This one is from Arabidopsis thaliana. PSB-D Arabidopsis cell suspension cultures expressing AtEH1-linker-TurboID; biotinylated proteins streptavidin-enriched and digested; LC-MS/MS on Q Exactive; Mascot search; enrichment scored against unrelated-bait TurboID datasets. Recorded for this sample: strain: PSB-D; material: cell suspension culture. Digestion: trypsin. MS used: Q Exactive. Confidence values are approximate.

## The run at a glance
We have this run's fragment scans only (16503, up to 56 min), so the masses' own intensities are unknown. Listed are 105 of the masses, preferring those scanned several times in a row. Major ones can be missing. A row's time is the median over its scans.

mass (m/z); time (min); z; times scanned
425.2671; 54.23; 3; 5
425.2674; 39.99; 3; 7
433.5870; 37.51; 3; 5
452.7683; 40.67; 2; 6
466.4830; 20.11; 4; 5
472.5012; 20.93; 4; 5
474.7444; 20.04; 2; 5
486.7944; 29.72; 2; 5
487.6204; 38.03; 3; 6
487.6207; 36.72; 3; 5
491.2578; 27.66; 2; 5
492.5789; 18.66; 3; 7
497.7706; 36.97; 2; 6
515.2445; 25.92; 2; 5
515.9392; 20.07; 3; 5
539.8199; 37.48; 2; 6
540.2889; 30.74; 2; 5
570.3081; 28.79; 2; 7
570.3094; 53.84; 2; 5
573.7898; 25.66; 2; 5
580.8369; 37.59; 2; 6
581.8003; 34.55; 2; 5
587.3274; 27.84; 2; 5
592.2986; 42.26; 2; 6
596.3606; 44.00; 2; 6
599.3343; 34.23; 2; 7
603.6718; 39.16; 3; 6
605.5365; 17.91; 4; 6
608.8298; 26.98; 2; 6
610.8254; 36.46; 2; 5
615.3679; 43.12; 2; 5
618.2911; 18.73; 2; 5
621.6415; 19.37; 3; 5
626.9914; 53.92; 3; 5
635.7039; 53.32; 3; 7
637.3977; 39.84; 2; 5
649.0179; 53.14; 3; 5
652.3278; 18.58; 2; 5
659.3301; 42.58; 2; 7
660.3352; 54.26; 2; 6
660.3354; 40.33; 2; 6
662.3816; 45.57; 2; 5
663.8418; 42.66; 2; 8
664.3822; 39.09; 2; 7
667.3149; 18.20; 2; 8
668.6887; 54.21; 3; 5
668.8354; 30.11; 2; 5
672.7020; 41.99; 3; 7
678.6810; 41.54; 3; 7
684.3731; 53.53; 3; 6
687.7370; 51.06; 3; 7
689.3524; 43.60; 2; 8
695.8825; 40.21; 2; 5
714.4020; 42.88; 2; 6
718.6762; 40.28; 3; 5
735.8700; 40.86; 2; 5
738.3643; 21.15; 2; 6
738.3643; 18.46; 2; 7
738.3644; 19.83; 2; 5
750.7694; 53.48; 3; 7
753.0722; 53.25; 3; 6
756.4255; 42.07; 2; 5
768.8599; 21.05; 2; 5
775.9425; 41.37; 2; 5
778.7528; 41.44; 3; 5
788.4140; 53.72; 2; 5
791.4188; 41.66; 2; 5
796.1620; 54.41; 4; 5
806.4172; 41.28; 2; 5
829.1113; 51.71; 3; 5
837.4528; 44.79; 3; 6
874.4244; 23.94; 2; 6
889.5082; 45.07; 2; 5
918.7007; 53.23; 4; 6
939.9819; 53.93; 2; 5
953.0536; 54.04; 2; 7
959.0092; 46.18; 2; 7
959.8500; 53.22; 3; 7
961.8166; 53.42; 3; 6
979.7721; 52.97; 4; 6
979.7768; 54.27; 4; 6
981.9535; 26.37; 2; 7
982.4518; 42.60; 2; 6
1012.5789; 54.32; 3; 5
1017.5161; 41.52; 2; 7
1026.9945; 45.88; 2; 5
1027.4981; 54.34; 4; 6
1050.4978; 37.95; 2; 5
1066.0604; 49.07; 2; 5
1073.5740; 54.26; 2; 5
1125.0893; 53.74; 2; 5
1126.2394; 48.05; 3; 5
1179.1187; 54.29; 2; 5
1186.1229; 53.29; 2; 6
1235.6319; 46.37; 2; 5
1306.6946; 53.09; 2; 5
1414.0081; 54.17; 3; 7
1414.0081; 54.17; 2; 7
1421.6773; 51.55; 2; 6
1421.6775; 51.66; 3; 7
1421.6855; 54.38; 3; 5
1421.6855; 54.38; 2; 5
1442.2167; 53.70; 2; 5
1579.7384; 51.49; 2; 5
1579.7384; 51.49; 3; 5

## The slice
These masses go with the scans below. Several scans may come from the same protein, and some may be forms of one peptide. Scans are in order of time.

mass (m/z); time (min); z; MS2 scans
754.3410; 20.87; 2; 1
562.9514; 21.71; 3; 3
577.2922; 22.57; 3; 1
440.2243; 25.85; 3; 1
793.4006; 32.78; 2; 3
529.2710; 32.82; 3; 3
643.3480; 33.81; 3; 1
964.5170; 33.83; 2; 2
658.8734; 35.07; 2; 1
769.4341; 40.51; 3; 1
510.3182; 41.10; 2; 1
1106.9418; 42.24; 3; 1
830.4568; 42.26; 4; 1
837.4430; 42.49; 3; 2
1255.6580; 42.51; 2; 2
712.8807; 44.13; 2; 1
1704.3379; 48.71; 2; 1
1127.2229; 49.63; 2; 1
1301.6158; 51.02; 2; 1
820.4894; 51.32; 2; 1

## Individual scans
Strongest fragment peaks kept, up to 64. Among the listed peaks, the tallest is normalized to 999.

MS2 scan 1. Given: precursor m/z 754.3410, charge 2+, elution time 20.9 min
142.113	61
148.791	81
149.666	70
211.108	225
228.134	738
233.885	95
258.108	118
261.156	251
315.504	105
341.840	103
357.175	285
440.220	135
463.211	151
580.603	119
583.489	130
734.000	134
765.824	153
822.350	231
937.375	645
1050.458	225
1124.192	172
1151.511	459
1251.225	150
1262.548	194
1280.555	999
Fragment annotation: 261.16 is y2; 463.21 is y4; 822.35 is y7; 937.38 is y8; 1050.46 is y9; 1151.51 is y10; 1280.56 is y11; 228.13 is b2; 357.18 is b3; 1262.55 is y11-H2O; 211.11 is b2-NH3; 440.22 is b4-H2O; 258.11 is internal-QE
Putative IDs:
- VQETIDTEESDNK, 99%
Protein: K Homology domain-containing protein (AN1_LOCUS3396, A0A654EQR5)

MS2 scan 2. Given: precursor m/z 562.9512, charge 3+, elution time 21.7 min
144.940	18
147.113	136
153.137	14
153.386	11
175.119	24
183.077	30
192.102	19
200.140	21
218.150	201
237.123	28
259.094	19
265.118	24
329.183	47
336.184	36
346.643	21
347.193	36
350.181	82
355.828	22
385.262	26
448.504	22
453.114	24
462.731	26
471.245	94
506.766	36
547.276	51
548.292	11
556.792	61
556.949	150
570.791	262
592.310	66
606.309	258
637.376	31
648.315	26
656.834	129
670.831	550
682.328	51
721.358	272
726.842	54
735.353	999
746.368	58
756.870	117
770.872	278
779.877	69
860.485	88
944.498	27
Fragment annotation: 147.11 is y1; 218.15 is y2; 347.19 is y3; 547.28 is y5; 746.37 is y7; 350.18 is b5²⁺; 471.25 is b7²⁺; 506.77 is b8²⁺; 570.79 is b9²⁺; 606.31 is b10²⁺; 670.83 is b11²⁺; 735.35 is b12²⁺; 770.87 is b13²⁺; 200.14 is y2-H2O; 329.18 is y3-H2O; 756.87 is y13-H2O²⁺; 682.33 is b5-NH3; 462.73 is b7-NH3²⁺; 726.84 is b12-NH3²⁺; 556.95 is parent-H2O³⁺; 259.09 is internal-EE
Putative IDs:
- RRQEELEAQAEEAK, 99%
Protein: Eukaryotic translation initiation factor 5B (AT9943_LOCUS5686, A0A7G2E3E1)

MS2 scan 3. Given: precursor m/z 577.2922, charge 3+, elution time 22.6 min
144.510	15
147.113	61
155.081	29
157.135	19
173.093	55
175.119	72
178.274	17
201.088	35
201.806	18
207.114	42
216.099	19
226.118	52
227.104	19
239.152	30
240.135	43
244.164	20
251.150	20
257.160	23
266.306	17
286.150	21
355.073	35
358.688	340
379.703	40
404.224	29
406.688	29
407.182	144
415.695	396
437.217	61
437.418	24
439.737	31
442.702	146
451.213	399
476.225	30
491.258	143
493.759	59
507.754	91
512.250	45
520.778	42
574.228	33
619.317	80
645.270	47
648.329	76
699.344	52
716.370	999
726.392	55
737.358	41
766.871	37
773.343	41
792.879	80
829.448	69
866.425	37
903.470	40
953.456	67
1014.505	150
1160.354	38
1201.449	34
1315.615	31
Fragment annotation: 175.12 is y1; 404.22 is y3; 619.32 is y5; 716.37 is y6; 358.69 is y6²⁺; 829.45 is y7; 737.36 is y13²⁺; 257.16 is b2; 491.26 is b4; 415.70 is b7²⁺; 451.21 is b8²⁺; 1014.51 is b9; 507.75 is b9²⁺; 286.15 is y2-NH3; 699.34 is y6-NH3; 792.88 is y14-NH3²⁺; 239.15 is b2-H2O; 240.14 is b2-NH3; 406.69 is b7-H2O²⁺; 407.18 is b7-NH3²⁺; 442.70 is b8-NH3²⁺; 216.10 is internal-QS; 226.12 is internal-PQ; 437.22 is internal-HDAL
Putative IDs:
- KQSFSHDALPQSTQR, 99%
Protein: DDB1- and CUL4-associated factor homolog 1 (DCAF1, Q9M086)

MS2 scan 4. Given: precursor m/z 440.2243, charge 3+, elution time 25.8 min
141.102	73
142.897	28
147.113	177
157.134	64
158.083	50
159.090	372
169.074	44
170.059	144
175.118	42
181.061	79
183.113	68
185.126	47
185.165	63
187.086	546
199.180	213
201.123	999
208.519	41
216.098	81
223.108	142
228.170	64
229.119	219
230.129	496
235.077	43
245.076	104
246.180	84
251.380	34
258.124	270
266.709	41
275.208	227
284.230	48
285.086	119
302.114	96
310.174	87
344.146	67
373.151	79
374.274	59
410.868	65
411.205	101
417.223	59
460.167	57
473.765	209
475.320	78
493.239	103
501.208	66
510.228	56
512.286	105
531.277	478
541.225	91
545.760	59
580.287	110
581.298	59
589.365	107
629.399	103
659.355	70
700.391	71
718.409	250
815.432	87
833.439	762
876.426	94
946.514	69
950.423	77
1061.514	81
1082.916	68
Fragment annotation: 147.11 is y1; 275.21 is y2; 374.27 is y3; 475.32 is y4; 589.37 is y5; 718.41 is y6; 833.44 is y7; 417.22 is y7²⁺; 946.51 is y8; 473.77 is y8²⁺; 531.28 is y9²⁺; 258.12 is b2; 373.15 is b3; 700.39 is y6-H2O; 815.43 is y7-H2O; 230.13 is a2; 183.11 is internal-TV-H2O; 201.12 is internal-TV; 216.10 is internal-NT; 228.17 is internal-VK; 229.12 is internal-DL; 245.08 is internal-DE; 302.11 is internal-WD; 344.15 is internal-DLD; 460.17 is internal-DENT; 159.09 is imm. W
Putative IDs:
- AWDLDENTVKK, 99%
Protein: hypothetical protein (AT9943_LOCUS613, A0A7G2DV64)

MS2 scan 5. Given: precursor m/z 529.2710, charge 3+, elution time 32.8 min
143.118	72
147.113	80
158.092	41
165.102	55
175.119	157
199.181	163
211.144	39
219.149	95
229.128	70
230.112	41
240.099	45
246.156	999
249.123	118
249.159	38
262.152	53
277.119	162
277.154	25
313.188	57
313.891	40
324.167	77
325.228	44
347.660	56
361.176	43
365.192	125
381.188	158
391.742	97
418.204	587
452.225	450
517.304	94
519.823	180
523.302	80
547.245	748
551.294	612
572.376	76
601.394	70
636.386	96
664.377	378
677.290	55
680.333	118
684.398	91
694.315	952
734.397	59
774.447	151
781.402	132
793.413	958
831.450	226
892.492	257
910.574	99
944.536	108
Fragment annotation: 175.12 is y1; 246.16 is y2; 418.20 is y4; 547.25 is y5; 694.32 is y6; 347.66 is y6²⁺; 324.17 is b3; 381.19 is b4; 452.23 is b5; 551.29 is b6; 664.38 is b7; 793.41 is b8; 892.49 is b9; 158.09 is y1-NH3; 229.13 is y2-NH3; 677.29 is y6-NH3; 523.30 is a6; 636.39 is a7; 249.12 is internal-FE-CO; 277.12 is internal-FE; 365.19 is internal-VHGA
Putative IDs:
- SVHGAVIEVFEGDAR, 99%
Protein: Adenine nucleotide alpha hydrolases-like superfamily protein (At2g47710, O82240)

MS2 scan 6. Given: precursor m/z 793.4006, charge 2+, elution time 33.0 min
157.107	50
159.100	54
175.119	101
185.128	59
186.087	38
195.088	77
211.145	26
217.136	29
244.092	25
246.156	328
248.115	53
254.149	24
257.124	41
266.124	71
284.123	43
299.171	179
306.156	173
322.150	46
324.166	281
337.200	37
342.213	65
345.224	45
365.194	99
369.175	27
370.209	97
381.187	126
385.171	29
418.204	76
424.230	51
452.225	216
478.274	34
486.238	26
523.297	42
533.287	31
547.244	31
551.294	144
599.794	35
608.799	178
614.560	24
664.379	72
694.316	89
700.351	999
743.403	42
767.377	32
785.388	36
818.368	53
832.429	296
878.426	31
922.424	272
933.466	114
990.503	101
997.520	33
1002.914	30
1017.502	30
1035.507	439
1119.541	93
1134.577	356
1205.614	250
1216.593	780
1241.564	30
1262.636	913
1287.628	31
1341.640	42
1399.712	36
The same neutral mass as scan 5, in a different charge state and at about the same time. The peaks in common include that scan's b5, b6, b7, y1, y2, y4, y5 and y6.
Fragment annotation: 175.12 is y1; 246.16 is y2; 418.20 is y4; 547.24 is y5; 694.32 is y6; 922.42 is y8; 1035.51 is y9; 1134.58 is y10; 1205.61 is y11; 1262.64 is y12; 700.35 is y13²⁺; 324.17 is b3; 381.19 is b4; 452.23 is b5; 551.29 is b6; 664.38 is b7; 157.11 is y1-H2O; 1017.50 is y9-H2O; 306.16 is b3-H2O; 533.29 is b6-H2O; 424.23 is a5; 523.30 is a6; 195.09 is internal-HG; 244.09 is internal-GDA; 266.12 is internal-HGA; 365.19 is internal-VHGA
Putative IDs:
- SVHGAVIEVFEGDAR, 99%
Protein: Adenine nucleotide alpha hydrolases-like superfamily protein (At2g47710, O82240)

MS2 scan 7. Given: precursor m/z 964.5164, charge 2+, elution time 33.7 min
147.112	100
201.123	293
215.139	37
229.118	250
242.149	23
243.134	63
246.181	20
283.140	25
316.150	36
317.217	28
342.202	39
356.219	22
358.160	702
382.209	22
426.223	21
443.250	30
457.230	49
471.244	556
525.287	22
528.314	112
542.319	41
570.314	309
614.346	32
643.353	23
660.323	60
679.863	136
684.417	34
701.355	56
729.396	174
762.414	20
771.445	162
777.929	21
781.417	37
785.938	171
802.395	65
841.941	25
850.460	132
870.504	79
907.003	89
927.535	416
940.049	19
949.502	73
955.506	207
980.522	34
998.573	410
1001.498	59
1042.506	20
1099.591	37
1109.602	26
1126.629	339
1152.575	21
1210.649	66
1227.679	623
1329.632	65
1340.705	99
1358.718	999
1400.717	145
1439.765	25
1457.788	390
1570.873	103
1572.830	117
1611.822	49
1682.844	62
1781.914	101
Fragment annotation: 147.11 is y1; 246.18 is y2; 317.22 is y3; 528.31 is y5; 684.42 is y6; 771.45 is y7; 927.54 is y9; 998.57 is y10; 1126.63 is y11; 1227.68 is y12; 614.35 is y12²⁺; 1358.72 is y13; 679.86 is y13²⁺; 1457.79 is y14; 729.40 is y14²⁺; 1570.87 is y15; 785.94 is y15²⁺; 850.46 is y16²⁺; 907.00 is y17²⁺; 229.12 is b2; 358.16 is b3; 471.24 is b4; 570.31 is b5; 701.36 is b6; 802.40 is b7; 1001.50 is b9; 1400.72 is b13; 1611.82 is b15; 1682.84 is b16; 1781.91 is b17; 1109.60 is y11-NH3; 1210.65 is y12-NH3; 1340.71 is y13-H2O; 1439.77 is y14-H2O; 201.12 is a2; 443.25 is a4; 542.32 is a5; 955.51 is parent-H2O²⁺; 215.14 is internal-IE-CO; 243.13 is internal-IE; 283.14 is internal-PNA; 342.20 is internal-ELV; 356.22 is internal-IEL; 382.21 is internal-PNAV
Putative IDs:
- DIELVMTQAGVSRPNAVK, 99%
Protein: Nascent polypeptide-associated complex subunit alpha-like protein 1 (At3g12390, Q9LHG9)

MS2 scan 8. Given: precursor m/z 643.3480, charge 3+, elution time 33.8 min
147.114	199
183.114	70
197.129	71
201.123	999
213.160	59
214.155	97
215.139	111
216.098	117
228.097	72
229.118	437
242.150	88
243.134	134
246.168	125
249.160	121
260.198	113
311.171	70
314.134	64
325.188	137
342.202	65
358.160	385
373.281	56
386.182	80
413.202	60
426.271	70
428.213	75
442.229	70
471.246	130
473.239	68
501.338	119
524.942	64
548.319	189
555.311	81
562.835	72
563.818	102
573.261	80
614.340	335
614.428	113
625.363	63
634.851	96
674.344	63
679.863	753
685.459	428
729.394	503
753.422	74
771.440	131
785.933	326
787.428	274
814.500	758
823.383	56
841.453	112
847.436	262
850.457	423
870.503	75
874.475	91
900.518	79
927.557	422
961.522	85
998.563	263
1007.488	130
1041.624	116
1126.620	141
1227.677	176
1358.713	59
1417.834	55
Same neutral mass as scan 7, at another charge and at about the same time. Shared peaks include scan 7's y11, y12, y12²⁺, y13, y13²⁺, y14²⁺, y15²⁺ and y16²⁺.
Fragment annotation: 147.11 is y1; 771.44 is y7; 870.50 is y8; 998.56 is y10; 1126.62 is y11; 563.82 is y11²⁺; 1227.68 is y12; 614.34 is y12²⁺; 1358.71 is y13; 679.86 is y13²⁺; 729.39 is y14²⁺; 785.93 is y15²⁺; 850.46 is y16²⁺; 229.12 is b2; 358.16 is b3; 471.25 is b4; 753.42 is y7-H2O; 555.31 is y11-NH3²⁺; 841.45 is y16-H2O²⁺; 201.12 is a2; 213.16 is internal-LV; 215.14 is internal-IE-CO; 243.13 is internal-IE; 342.20 is internal-ELV; 473.24 is internal-ELVM
Putative IDs:
- DIELVMTQAGVSRPNAVK, 99%
Protein: Nascent polypeptide-associated complex subunit alpha-like protein 1 (At3g12390, Q9LHG9)

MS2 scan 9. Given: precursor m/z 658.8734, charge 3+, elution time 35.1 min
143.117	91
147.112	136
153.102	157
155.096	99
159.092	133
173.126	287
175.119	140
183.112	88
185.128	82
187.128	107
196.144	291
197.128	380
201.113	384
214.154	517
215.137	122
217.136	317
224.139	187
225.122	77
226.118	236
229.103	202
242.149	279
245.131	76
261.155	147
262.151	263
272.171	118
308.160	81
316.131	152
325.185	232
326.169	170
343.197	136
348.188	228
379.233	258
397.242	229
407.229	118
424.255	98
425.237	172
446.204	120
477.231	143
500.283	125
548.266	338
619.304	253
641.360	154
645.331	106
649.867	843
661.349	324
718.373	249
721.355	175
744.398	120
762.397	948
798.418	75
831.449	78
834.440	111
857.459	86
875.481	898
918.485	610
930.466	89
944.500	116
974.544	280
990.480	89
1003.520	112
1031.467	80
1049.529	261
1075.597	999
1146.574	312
Fragment annotation: none made
Putative IDs: not identified
A peptide near this m/z would explain some peaks: QLTVLTLAESNK/2 at m/z 658.87, with 147.11 is y1; 242.15 is b2; 261.16 is y2; 343.20 is b3; 348.19 is y3; 477.23 is y4; 548.27 is y5; 661.35 is y6; 762.40 is y7; 875.48 is y8; 1075.60 is y10

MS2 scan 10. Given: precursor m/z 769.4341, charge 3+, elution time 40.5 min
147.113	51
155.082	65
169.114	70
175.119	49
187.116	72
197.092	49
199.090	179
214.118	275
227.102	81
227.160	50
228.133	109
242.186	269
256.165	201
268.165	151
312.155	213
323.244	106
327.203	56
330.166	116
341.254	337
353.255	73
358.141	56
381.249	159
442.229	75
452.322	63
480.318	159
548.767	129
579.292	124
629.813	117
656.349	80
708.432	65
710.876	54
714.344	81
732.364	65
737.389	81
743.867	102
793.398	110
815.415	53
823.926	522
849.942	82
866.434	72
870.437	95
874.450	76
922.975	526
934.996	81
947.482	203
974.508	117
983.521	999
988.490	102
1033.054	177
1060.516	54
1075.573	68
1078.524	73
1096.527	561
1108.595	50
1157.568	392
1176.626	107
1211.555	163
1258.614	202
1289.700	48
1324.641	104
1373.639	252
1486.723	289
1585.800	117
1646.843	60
Fragment annotation: 175.12 is y1; 737.39 is y6; 866.43 is y7; 1060.52 is y9; 1157.57 is y10; 579.29 is y10²⁺; 1258.61 is y11; 629.81 is y11²⁺; 1373.64 is y12; 1486.72 is y13; 743.87 is y13²⁺; 1585.80 is y14; 793.40 is y14²⁺; 849.94 is y15²⁺; 935.00 is y17²⁺; 983.52 is y18²⁺; 1033.05 is y19²⁺; 242.19 is b2; 341.25 is b3; 974.51 is y18-H2O²⁺; 323.24 is b3-H2O; 155.08 is internal-PG; 228.13 is internal-NL; 268.17 is internal-PGL; 312.16 is internal-IDT-H2O; 330.17 is internal-IDT; 381.25 is internal-PGLL; 480.32 is internal-PGLLV
Putative IDs:
- LKVPGLLVIDTPGHESFTNLR, 98%
Protein: Eukaryotic translation initiation factor 5B (AT9943_LOCUS5686, A0A7G2E3E1)
Probably co-isolated: VNLDPEGVFDFSAK/2 at m/z 769.38, with 147.11 is y1; 214.12 is b2; 327.20 is b3; 442.23 is b4; 714.34 is y6; 870.44 is y8; 1096.53 is y10; 1211.56 is y11; 1324.64 is y12

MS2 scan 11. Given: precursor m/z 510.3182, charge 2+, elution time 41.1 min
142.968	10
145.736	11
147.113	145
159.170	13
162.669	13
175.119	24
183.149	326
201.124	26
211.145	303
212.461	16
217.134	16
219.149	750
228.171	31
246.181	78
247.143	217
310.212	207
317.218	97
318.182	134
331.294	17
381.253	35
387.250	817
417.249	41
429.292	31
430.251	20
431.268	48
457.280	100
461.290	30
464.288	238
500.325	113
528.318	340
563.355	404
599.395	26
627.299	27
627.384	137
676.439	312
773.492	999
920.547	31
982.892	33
Fragment annotation: 147.11 is y1; 317.22 is y3; 464.29 is y4; 563.36 is y5; 676.44 is y6; 457.28 is b4; 318.18 is internal-FIG; 417.25 is internal-VFIG
Putative IDs:
- TNKIVFIGK, 98%
Protein: At1g15730/F7H2_7 (At1g15730, Q9LMR1)

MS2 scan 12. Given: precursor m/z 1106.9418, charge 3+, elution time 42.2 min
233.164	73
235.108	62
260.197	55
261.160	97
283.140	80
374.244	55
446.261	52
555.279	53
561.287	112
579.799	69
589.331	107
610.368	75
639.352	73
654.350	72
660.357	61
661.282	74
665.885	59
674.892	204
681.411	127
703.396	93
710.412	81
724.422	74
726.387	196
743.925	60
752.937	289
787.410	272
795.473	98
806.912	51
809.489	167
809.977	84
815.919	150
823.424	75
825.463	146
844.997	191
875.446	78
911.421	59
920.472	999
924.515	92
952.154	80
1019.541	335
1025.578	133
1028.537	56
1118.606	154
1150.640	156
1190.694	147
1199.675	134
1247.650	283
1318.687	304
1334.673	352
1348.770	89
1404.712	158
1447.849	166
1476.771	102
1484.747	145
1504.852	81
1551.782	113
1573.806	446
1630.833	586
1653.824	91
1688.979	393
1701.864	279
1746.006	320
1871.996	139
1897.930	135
Fragment annotation: 260.20 is y2; 446.26 is y4; 561.29 is y5; 660.36 is y6; 823.42 is y7; 920.47 is y8; 1019.54 is y9; 1118.61 is y10; 1247.65 is y11; 1318.69 is y12; 1476.77 is y14; 1573.81 is y15; 787.41 is y15²⁺; 1630.83 is y16; 815.92 is y16²⁺; 1701.86 is y17; 1872.00 is y19; 261.16 is b2; 374.24 is b3; 610.37 is b5; 681.41 is b6; 1190.69 is b11; 1348.77 is b13; 674.89 is b13²⁺; 1447.85 is b14; 724.42 is b14²⁺; 1504.85 is b15; 752.94 is b15²⁺; 1688.98 is b17; 845.00 is b17²⁺; 1746.01 is b18; 1150.64 is b24²⁺; 806.91 is y16-H2O²⁺; 665.89 is b13-H2O²⁺; 743.93 is b15-H2O²⁺; 233.16 is a2; 283.14 is internal-PNA; 555.28 is internal-PGTAEV; 661.28 is internal-PYVDAD
Putative IDs:
- LFIVHAKPNAVSAVGLAGPGTAEVVPYVDADLK, 99%
Protein: Adenine nucleotide alpha hydrolases-like superfamily protein (At2g47710, O82240)

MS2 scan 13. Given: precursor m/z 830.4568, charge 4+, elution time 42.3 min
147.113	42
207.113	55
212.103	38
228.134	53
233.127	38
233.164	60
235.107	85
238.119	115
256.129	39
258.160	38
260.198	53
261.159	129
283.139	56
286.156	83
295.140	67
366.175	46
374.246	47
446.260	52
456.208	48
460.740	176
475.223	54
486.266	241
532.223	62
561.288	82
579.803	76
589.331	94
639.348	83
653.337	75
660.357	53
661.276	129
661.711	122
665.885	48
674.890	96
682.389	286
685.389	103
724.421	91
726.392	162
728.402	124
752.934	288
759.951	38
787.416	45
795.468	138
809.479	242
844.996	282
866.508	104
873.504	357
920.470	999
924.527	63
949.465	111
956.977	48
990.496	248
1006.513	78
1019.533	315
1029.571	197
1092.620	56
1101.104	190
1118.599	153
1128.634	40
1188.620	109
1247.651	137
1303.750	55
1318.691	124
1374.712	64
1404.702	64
Same neutral mass as scan 12, at another charge and at about the same time. Recurring here: scan 12's y5, y6, y8, y9, y10, y11, y12 and y15²⁺.
Fragment annotation: 147.11 is y1; 260.20 is y2; 446.26 is y4; 561.29 is y5; 660.36 is y6; 920.47 is y8; 460.74 is y8²⁺; 1019.53 is y9; 1118.60 is y10; 1247.65 is y11; 1318.69 is y12; 787.42 is y15²⁺; 261.16 is b2; 374.25 is b3; 674.89 is b13²⁺; 724.42 is b14²⁺; 752.93 is b15²⁺; 809.48 is b16²⁺; 845.00 is b17²⁺; 873.50 is b18²⁺; 1101.10 is b23²⁺; 665.89 is b13-H2O²⁺; 233.16 is a2; 212.10 is internal-PN; 228.13 is internal-AVG; 238.12 is internal-PGT-H2O; 256.13 is internal-PGT; 283.14 is internal-PNA; 456.21 is internal-PGTAE
Putative IDs:
- LFIVHAKPNAVSAVGLAGPGTAEVVPYVDADLK, 99%
Protein: Adenine nucleotide alpha hydrolases-like superfamily protein (At2g47710, O82240)

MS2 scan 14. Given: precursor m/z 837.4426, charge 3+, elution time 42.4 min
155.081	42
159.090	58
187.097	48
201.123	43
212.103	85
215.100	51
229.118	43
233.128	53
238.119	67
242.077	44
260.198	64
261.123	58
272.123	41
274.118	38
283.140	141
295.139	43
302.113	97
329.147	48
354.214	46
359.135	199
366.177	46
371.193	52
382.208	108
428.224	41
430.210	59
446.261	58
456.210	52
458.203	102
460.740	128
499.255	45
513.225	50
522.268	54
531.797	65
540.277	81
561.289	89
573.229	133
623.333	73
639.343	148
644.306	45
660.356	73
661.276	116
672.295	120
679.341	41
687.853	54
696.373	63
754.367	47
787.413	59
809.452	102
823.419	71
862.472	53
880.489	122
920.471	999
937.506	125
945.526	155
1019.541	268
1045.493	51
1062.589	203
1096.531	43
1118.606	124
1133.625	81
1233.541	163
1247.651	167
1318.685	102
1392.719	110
Relative to scan 13, the neutral mass is about 808.49 Da lighter. Shared peaks include that scan's y6, y8, y8²⁺, y9, y10, y11, y12 and y15²⁺.
Fragment annotation: 260.20 is y2; 446.26 is y4; 561.29 is y5; 660.36 is y6; 823.42 is y7; 920.47 is y8; 460.74 is y8²⁺; 1019.54 is y9; 1118.61 is y10; 1247.65 is y11; 1318.69 is y12; 787.41 is y15²⁺; 212.10 is b2; 283.14 is b3; 382.21 is b4; 540.28 is b6; 639.34 is b7; 696.37 is b8; 809.45 is b9; 880.49 is b10; 937.51 is b11; 1392.72 is b16; 522.27 is b6-H2O; 679.34 is b8-NH3; 862.47 is b10-H2O; 354.21 is a4; 155.08 is internal-GP; 201.12 is internal-EV-CO; 215.10 is internal-VD; 229.12 is internal-EV; 233.13 is internal-PY-CO; 261.12 is internal-PY; 456.21 is internal-PGTAE
Putative IDs:
- PNAVSAVGLAGPGTAEVVPYVDADLK, 99%
Protein: Adenine nucleotide alpha hydrolases-like superfamily protein (At2g47710, O82240)

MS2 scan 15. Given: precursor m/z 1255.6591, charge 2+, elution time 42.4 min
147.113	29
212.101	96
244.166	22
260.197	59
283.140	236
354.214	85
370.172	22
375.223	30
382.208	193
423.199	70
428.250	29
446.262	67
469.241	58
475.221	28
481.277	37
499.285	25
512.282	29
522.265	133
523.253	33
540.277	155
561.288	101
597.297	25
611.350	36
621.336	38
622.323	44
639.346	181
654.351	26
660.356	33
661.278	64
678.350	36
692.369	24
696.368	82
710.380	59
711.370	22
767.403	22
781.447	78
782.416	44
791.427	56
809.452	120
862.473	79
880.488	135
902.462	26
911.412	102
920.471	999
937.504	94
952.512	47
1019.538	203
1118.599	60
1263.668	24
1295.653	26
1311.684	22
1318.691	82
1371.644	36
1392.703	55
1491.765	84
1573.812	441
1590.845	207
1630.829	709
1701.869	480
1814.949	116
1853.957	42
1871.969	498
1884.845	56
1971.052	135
Same neutral mass as scan 14, at another charge and at about the same time. Recurring here: scan 14's y2, y4, y5, y6, y8, y9, y10 and y12.
Fragment annotation: 147.11 is y1; 260.20 is y2; 375.22 is y3; 446.26 is y4; 561.29 is y5; 660.36 is y6; 920.47 is y8; 1019.54 is y9; 1118.60 is y10; 1318.69 is y12; 1573.81 is y15; 1630.83 is y16; 1701.87 is y17; 1814.95 is y18; 1871.97 is y19; 1971.05 is y20; 212.10 is b2; 283.14 is b3; 382.21 is b4; 469.24 is b5; 540.28 is b6; 639.35 is b7; 696.37 is b8; 809.45 is b9; 880.49 is b10; 937.50 is b11; 1263.67 is b15; 1392.70 is b16; 1491.77 is b17; 1590.85 is b18; 428.25 is y4-H2O; 902.46 is y8-H2O; 1853.96 is y19-H2O; 522.27 is b6-H2O; 523.25 is b6-NH3; 621.34 is b7-H2O; 622.32 is b7-NH3; 678.35 is b8-H2O; 862.47 is b10-H2O; 354.21 is a4; 512.28 is a6; 611.35 is a7; 475.22 is internal-PYVD; 661.28 is internal-PYVDAD
Putative IDs:
- PNAVSAVGLAGPGTAEVVPYVDADLK, 99%
Protein: Adenine nucleotide alpha hydrolases-like superfamily protein (At2g47710, O82240)

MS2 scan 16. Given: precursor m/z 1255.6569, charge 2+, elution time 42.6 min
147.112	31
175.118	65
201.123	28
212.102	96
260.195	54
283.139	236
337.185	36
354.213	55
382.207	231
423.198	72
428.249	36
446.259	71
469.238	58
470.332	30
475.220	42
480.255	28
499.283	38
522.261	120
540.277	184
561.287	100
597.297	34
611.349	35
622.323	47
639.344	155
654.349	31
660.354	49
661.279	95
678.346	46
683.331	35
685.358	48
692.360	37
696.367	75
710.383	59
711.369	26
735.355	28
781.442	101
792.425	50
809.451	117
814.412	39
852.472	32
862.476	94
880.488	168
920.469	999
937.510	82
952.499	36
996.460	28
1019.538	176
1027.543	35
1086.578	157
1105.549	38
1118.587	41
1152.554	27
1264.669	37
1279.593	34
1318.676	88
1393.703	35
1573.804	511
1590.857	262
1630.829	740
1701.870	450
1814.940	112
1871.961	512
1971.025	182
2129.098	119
The same precursor as scan 15 and at about the same time. Recurring here: scan 15's y9, y12, y15, y16, y17, y18, y19 and y20.
Fragment annotation: 147.11 is y1; 260.20 is y2; 446.26 is y4; 561.29 is y5; 660.35 is y6; 920.47 is y8; 1019.54 is y9; 1318.68 is y12; 1573.80 is y15; 1630.83 is y16; 1701.87 is y17; 1814.94 is y18; 1871.96 is y19; 1971.03 is y20; 2129.10 is y22; 212.10 is b2; 283.14 is b3; 382.21 is b4; 469.24 is b5; 540.28 is b6; 639.34 is b7; 696.37 is b8; 809.45 is b9; 880.49 is b10; 937.51 is b11; 1590.86 is b18; 428.25 is y4-H2O; 522.26 is b6-H2O; 622.32 is b7-NH3; 678.35 is b8-H2O; 792.43 is b9-NH3; 862.48 is b10-H2O; 354.21 is a4; 611.35 is a7; 475.22 is internal-PYVD; 661.28 is internal-PYVDAD
Putative IDs:
- PNAVSAVGLAGPGTAEVVPYVDADLK, 99%
Protein: Adenine nucleotide alpha hydrolases-like superfamily protein (At2g47710, O82240)

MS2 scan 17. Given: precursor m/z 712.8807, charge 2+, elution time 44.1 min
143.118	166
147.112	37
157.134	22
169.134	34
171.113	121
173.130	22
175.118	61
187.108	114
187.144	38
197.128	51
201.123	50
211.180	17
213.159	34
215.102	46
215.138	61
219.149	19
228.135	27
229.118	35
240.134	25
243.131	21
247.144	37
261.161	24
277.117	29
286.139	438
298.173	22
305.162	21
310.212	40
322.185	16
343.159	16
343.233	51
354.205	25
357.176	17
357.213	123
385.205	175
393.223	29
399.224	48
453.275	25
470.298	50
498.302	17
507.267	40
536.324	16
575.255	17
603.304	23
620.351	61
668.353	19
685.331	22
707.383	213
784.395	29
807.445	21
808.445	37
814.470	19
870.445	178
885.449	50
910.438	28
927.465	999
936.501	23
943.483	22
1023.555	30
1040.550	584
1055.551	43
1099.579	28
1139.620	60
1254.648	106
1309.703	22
Fragment annotation: 175.12 is y1; 322.19 is y2; 393.22 is y3; 507.27 is y4; 620.35 is y5; 707.38 is y6; 870.45 is y7; 927.47 is y8; 1040.55 is y9; 1139.62 is y10; 1254.65 is y11; 171.11 is b2; 286.14 is b3; 385.21 is b4; 305.16 is y2-NH3; 910.44 is y8-NH3; 143.12 is a2; 357.21 is a4; 173.13 is internal-SL-CO; 187.11 is internal-DV-CO; 201.12 is internal-SL; 213.16 is internal-VL; 215.10 is internal-DV; 228.14 is internal-LN; 229.12 is internal-ID
Putative IDs:
- GIDVLGYSLNAFR, 99%
Protein: GATA zinc finger protein (At3g52610, A0A5S9XKC1)

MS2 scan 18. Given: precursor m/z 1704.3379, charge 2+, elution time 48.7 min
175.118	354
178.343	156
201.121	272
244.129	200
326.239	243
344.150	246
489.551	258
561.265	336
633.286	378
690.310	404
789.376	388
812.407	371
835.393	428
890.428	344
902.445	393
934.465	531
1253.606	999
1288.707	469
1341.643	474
Fragment annotation: none made
Putative IDs: none found

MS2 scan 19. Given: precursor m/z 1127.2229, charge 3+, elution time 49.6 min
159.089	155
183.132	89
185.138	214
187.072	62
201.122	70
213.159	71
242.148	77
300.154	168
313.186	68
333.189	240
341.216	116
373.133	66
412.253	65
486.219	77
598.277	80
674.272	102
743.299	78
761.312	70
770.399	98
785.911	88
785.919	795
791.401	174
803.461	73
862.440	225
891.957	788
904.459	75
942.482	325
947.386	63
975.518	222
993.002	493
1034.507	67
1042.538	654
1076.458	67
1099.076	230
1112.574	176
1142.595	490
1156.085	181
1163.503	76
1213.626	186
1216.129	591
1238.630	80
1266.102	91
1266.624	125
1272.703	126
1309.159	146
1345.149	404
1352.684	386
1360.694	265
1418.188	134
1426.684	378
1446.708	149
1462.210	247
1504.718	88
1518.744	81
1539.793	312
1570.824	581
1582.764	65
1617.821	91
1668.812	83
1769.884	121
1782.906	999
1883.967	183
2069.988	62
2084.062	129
Fragment annotation: 333.19 is y2; 791.40 is y7; 862.44 is y8; 975.52 is y9; 1112.57 is y10; 1213.63 is y11; 1360.69 is y12; 1570.82 is y14; 785.92 is y14²⁺; 1782.91 is y16; 891.96 is y16²⁺; 1883.97 is y17; 942.48 is y17²⁺; 993.00 is y18²⁺; 2084.06 is y19; 1042.54 is y19²⁺; 1099.08 is y20²⁺; 1142.60 is y21²⁺; 1216.13 is y22²⁺; 1309.16 is y23²⁺; 1352.68 is y24²⁺; 1418.19 is y25²⁺; 1446.71 is y26²⁺; 300.15 is b3; 486.22 is b5; 674.27 is b7; 761.31 is b8; 947.39 is b9; 1668.81 is y15-NH3; 743.30 is b8-H2O; 1076.46 is b10-H2O; 187.07 is internal-AD; 201.12 is internal-SI; 213.16 is internal-IV; 242.15 is internal-LAG; 373.13 is internal-ADAD; 159.09 is imm. W
Putative IDs:
- IADADGMSWFSIVTTPDPIFTHLAGNTSVWK picked at isotope +2, 99%
Protein: hypothetical protein (AT9943_LOCUS613, A0A7G2DV64)

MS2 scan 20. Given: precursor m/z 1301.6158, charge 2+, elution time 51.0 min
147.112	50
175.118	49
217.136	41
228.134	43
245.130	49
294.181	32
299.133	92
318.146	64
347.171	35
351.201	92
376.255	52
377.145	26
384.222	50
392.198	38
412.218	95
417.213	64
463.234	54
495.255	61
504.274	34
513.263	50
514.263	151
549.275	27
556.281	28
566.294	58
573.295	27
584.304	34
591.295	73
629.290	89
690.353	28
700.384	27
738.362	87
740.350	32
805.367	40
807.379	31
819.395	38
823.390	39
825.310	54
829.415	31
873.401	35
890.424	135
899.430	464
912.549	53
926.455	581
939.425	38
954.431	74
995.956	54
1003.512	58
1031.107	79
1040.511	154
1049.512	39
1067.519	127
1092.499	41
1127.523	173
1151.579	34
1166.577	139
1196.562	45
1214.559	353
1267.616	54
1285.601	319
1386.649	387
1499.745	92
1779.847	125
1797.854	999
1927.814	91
Fragment annotation: 175.12 is y1; 504.27 is y4; 690.35 is y5; 819.40 is y6; 1003.51 is y8; 1166.58 is y9; 1267.62 is y10; 1092.50 is y19²⁺; 318.15 is b3; 417.21 is b4
Putative IDs:
- SVMVVGVDDSEQSTYALEWTLDR picked at isotope +2, 80%
- SVMVVGVDDSEQSTYLAEWTLDR picked at isotope +2, 10%
These differ by one swap of neighbours.
Protein: Adenine nucleotide alpha hydrolases-like superfamily protein (At2g47710, O82240), if the peptide is right

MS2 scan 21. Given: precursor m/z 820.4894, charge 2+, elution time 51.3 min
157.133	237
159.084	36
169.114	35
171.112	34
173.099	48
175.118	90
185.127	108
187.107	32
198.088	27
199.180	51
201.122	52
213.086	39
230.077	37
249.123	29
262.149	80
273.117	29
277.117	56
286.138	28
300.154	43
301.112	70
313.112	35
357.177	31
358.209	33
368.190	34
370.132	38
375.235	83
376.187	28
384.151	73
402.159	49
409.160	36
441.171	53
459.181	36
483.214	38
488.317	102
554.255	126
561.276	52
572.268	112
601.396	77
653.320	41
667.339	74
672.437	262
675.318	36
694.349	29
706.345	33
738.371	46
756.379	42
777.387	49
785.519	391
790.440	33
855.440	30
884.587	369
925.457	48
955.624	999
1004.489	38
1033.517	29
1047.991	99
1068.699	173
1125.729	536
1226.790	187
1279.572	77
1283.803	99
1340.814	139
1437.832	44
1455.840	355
Fragment annotation: 175.12 is y1; 262.15 is y2; 375.24 is y3; 488.32 is y4; 601.40 is y5; 672.44 is y6; 785.52 is y7; 884.59 is y8; 955.62 is y9; 1068.70 is y10; 1125.73 is y11; 1226.79 is y12; 1283.80 is y13; 1340.81 is y14; 1455.84 is y15; 185.13 is b2; 300.15 is b3; 357.18 is b4; 572.27 is b7; 756.38 is b9; 855.44 is b10; 358.21 is y3-NH3; 1437.83 is y15-H2O; 554.26 is b7-H2O; 667.34 is b8-H2O; 738.37 is b9-H2O; 157.13 is a2; 171.11 is internal-GI; 201.12 is internal-LS; 230.08 is internal-DGG; 273.12 is internal-GGTG; 286.14 is internal-IDG
Putative IDs:
- AIDGGTGIAVIALLLSR, 99%
Protein: GATA zinc finger protein (At3g52610, A0A5S9XKC1)

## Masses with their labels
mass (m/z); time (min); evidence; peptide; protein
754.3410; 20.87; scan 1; VQETIDTEESDNK; K Homology domain-containing protein (A0A654EQR5)
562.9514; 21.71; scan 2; RRQEELEAQAEEAK; Eukaryotic translation initiation factor 5B (A0A7G2E3E1)
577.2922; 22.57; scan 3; KQSFSHDALPQSTQR; DCAF1
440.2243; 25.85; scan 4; AWDLDENTVKK; hypothetical protein (A0A7G2DV64)
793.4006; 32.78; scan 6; SVHGAVIEVFEGDAR; Adenine nucleotide alpha hydrolases-like superfamily protein (O82240)
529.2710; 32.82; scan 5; SVHGAVIEVFEGDAR; Adenine nucleotide alpha hydrolases-like superfamily protein (O82240)
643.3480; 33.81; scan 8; DIELVMTQAGVSRPNAVK; At3g12390
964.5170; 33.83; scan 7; DIELVMTQAGVSRPNAVK; At3g12390
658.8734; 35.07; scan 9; unknown; -
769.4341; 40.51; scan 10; LKVPGLLVIDTPGHESFTNLR; Eukaryotic translation initiation factor 5B (A0A7G2E3E1)
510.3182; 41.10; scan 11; TNKIVFIGK; At1g15730/F7H2_7 (Q9LMR1)
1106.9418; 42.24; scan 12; LFIVHAKPNAVSAVGLAGPGTAEVVPYVDADLK; Adenine nucleotide alpha hydrolases-like superfamily protein (O82240)
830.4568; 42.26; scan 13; LFIVHAKPNAVSAVGLAGPGTAEVVPYVDADLK; Adenine nucleotide alpha hydrolases-like superfamily protein (O82240)
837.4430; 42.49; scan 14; PNAVSAVGLAGPGTAEVVPYVDADLK; Adenine nucleotide alpha hydrolases-like superfamily protein (O82240)
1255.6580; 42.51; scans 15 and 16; PNAVSAVGLAGPGTAEVVPYVDADLK; Adenine nucleotide alpha hydrolases-like superfamily protein (O82240)
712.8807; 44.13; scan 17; GIDVLGYSLNAFR; GATA zinc finger protein (A0A5S9XKC1)
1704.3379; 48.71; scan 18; unknown; -
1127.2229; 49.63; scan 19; IADADGMSWFSIVTTPDPIFTHLAGNTSVWK picked at isotope +2; hypothetical protein (A0A7G2DV64)
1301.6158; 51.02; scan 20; SVMVVGVDDSEQSTYALEWTLDR picked at isotope +2 (uncertain); Adenine nucleotide alpha hydrolases-like superfamily protein (O82240), if the peptide is right
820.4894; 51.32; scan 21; AIDGGTGIAVIALLLSR; GATA zinc finger protein (A0A5S9XKC1)

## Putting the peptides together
- Scans 2 and 10: 2 peptides of Eukaryotic translation initiation factor 5B (AT9943_LOCUS5686, A0A7G2E3E1). These scans cover residues 446-459 and 765-785 of its 1311 residues.
- Scans 4 and 19: 2 peptides of hypothetical protein (AT9943_LOCUS613, A0A7G2DV64). These scans cover residues 148-158 and 290-320 of its 703 residues.
- Scans 5, 6, 12, 13, 14, 15 and 16: 3 peptides of Adenine nucleotide alpha hydrolases-like superfamily protein (At2g47710, O82240). These scans cover residues 43-75 and 93-107 of its 162 residues. Scan 20 may belong here too.
- Scans 17 and 21: 2 peptides of GATA zinc finger protein (At3g52610, A0A5S9XKC1). These scans cover residues 25-41 and 221-233 of its 475 residues.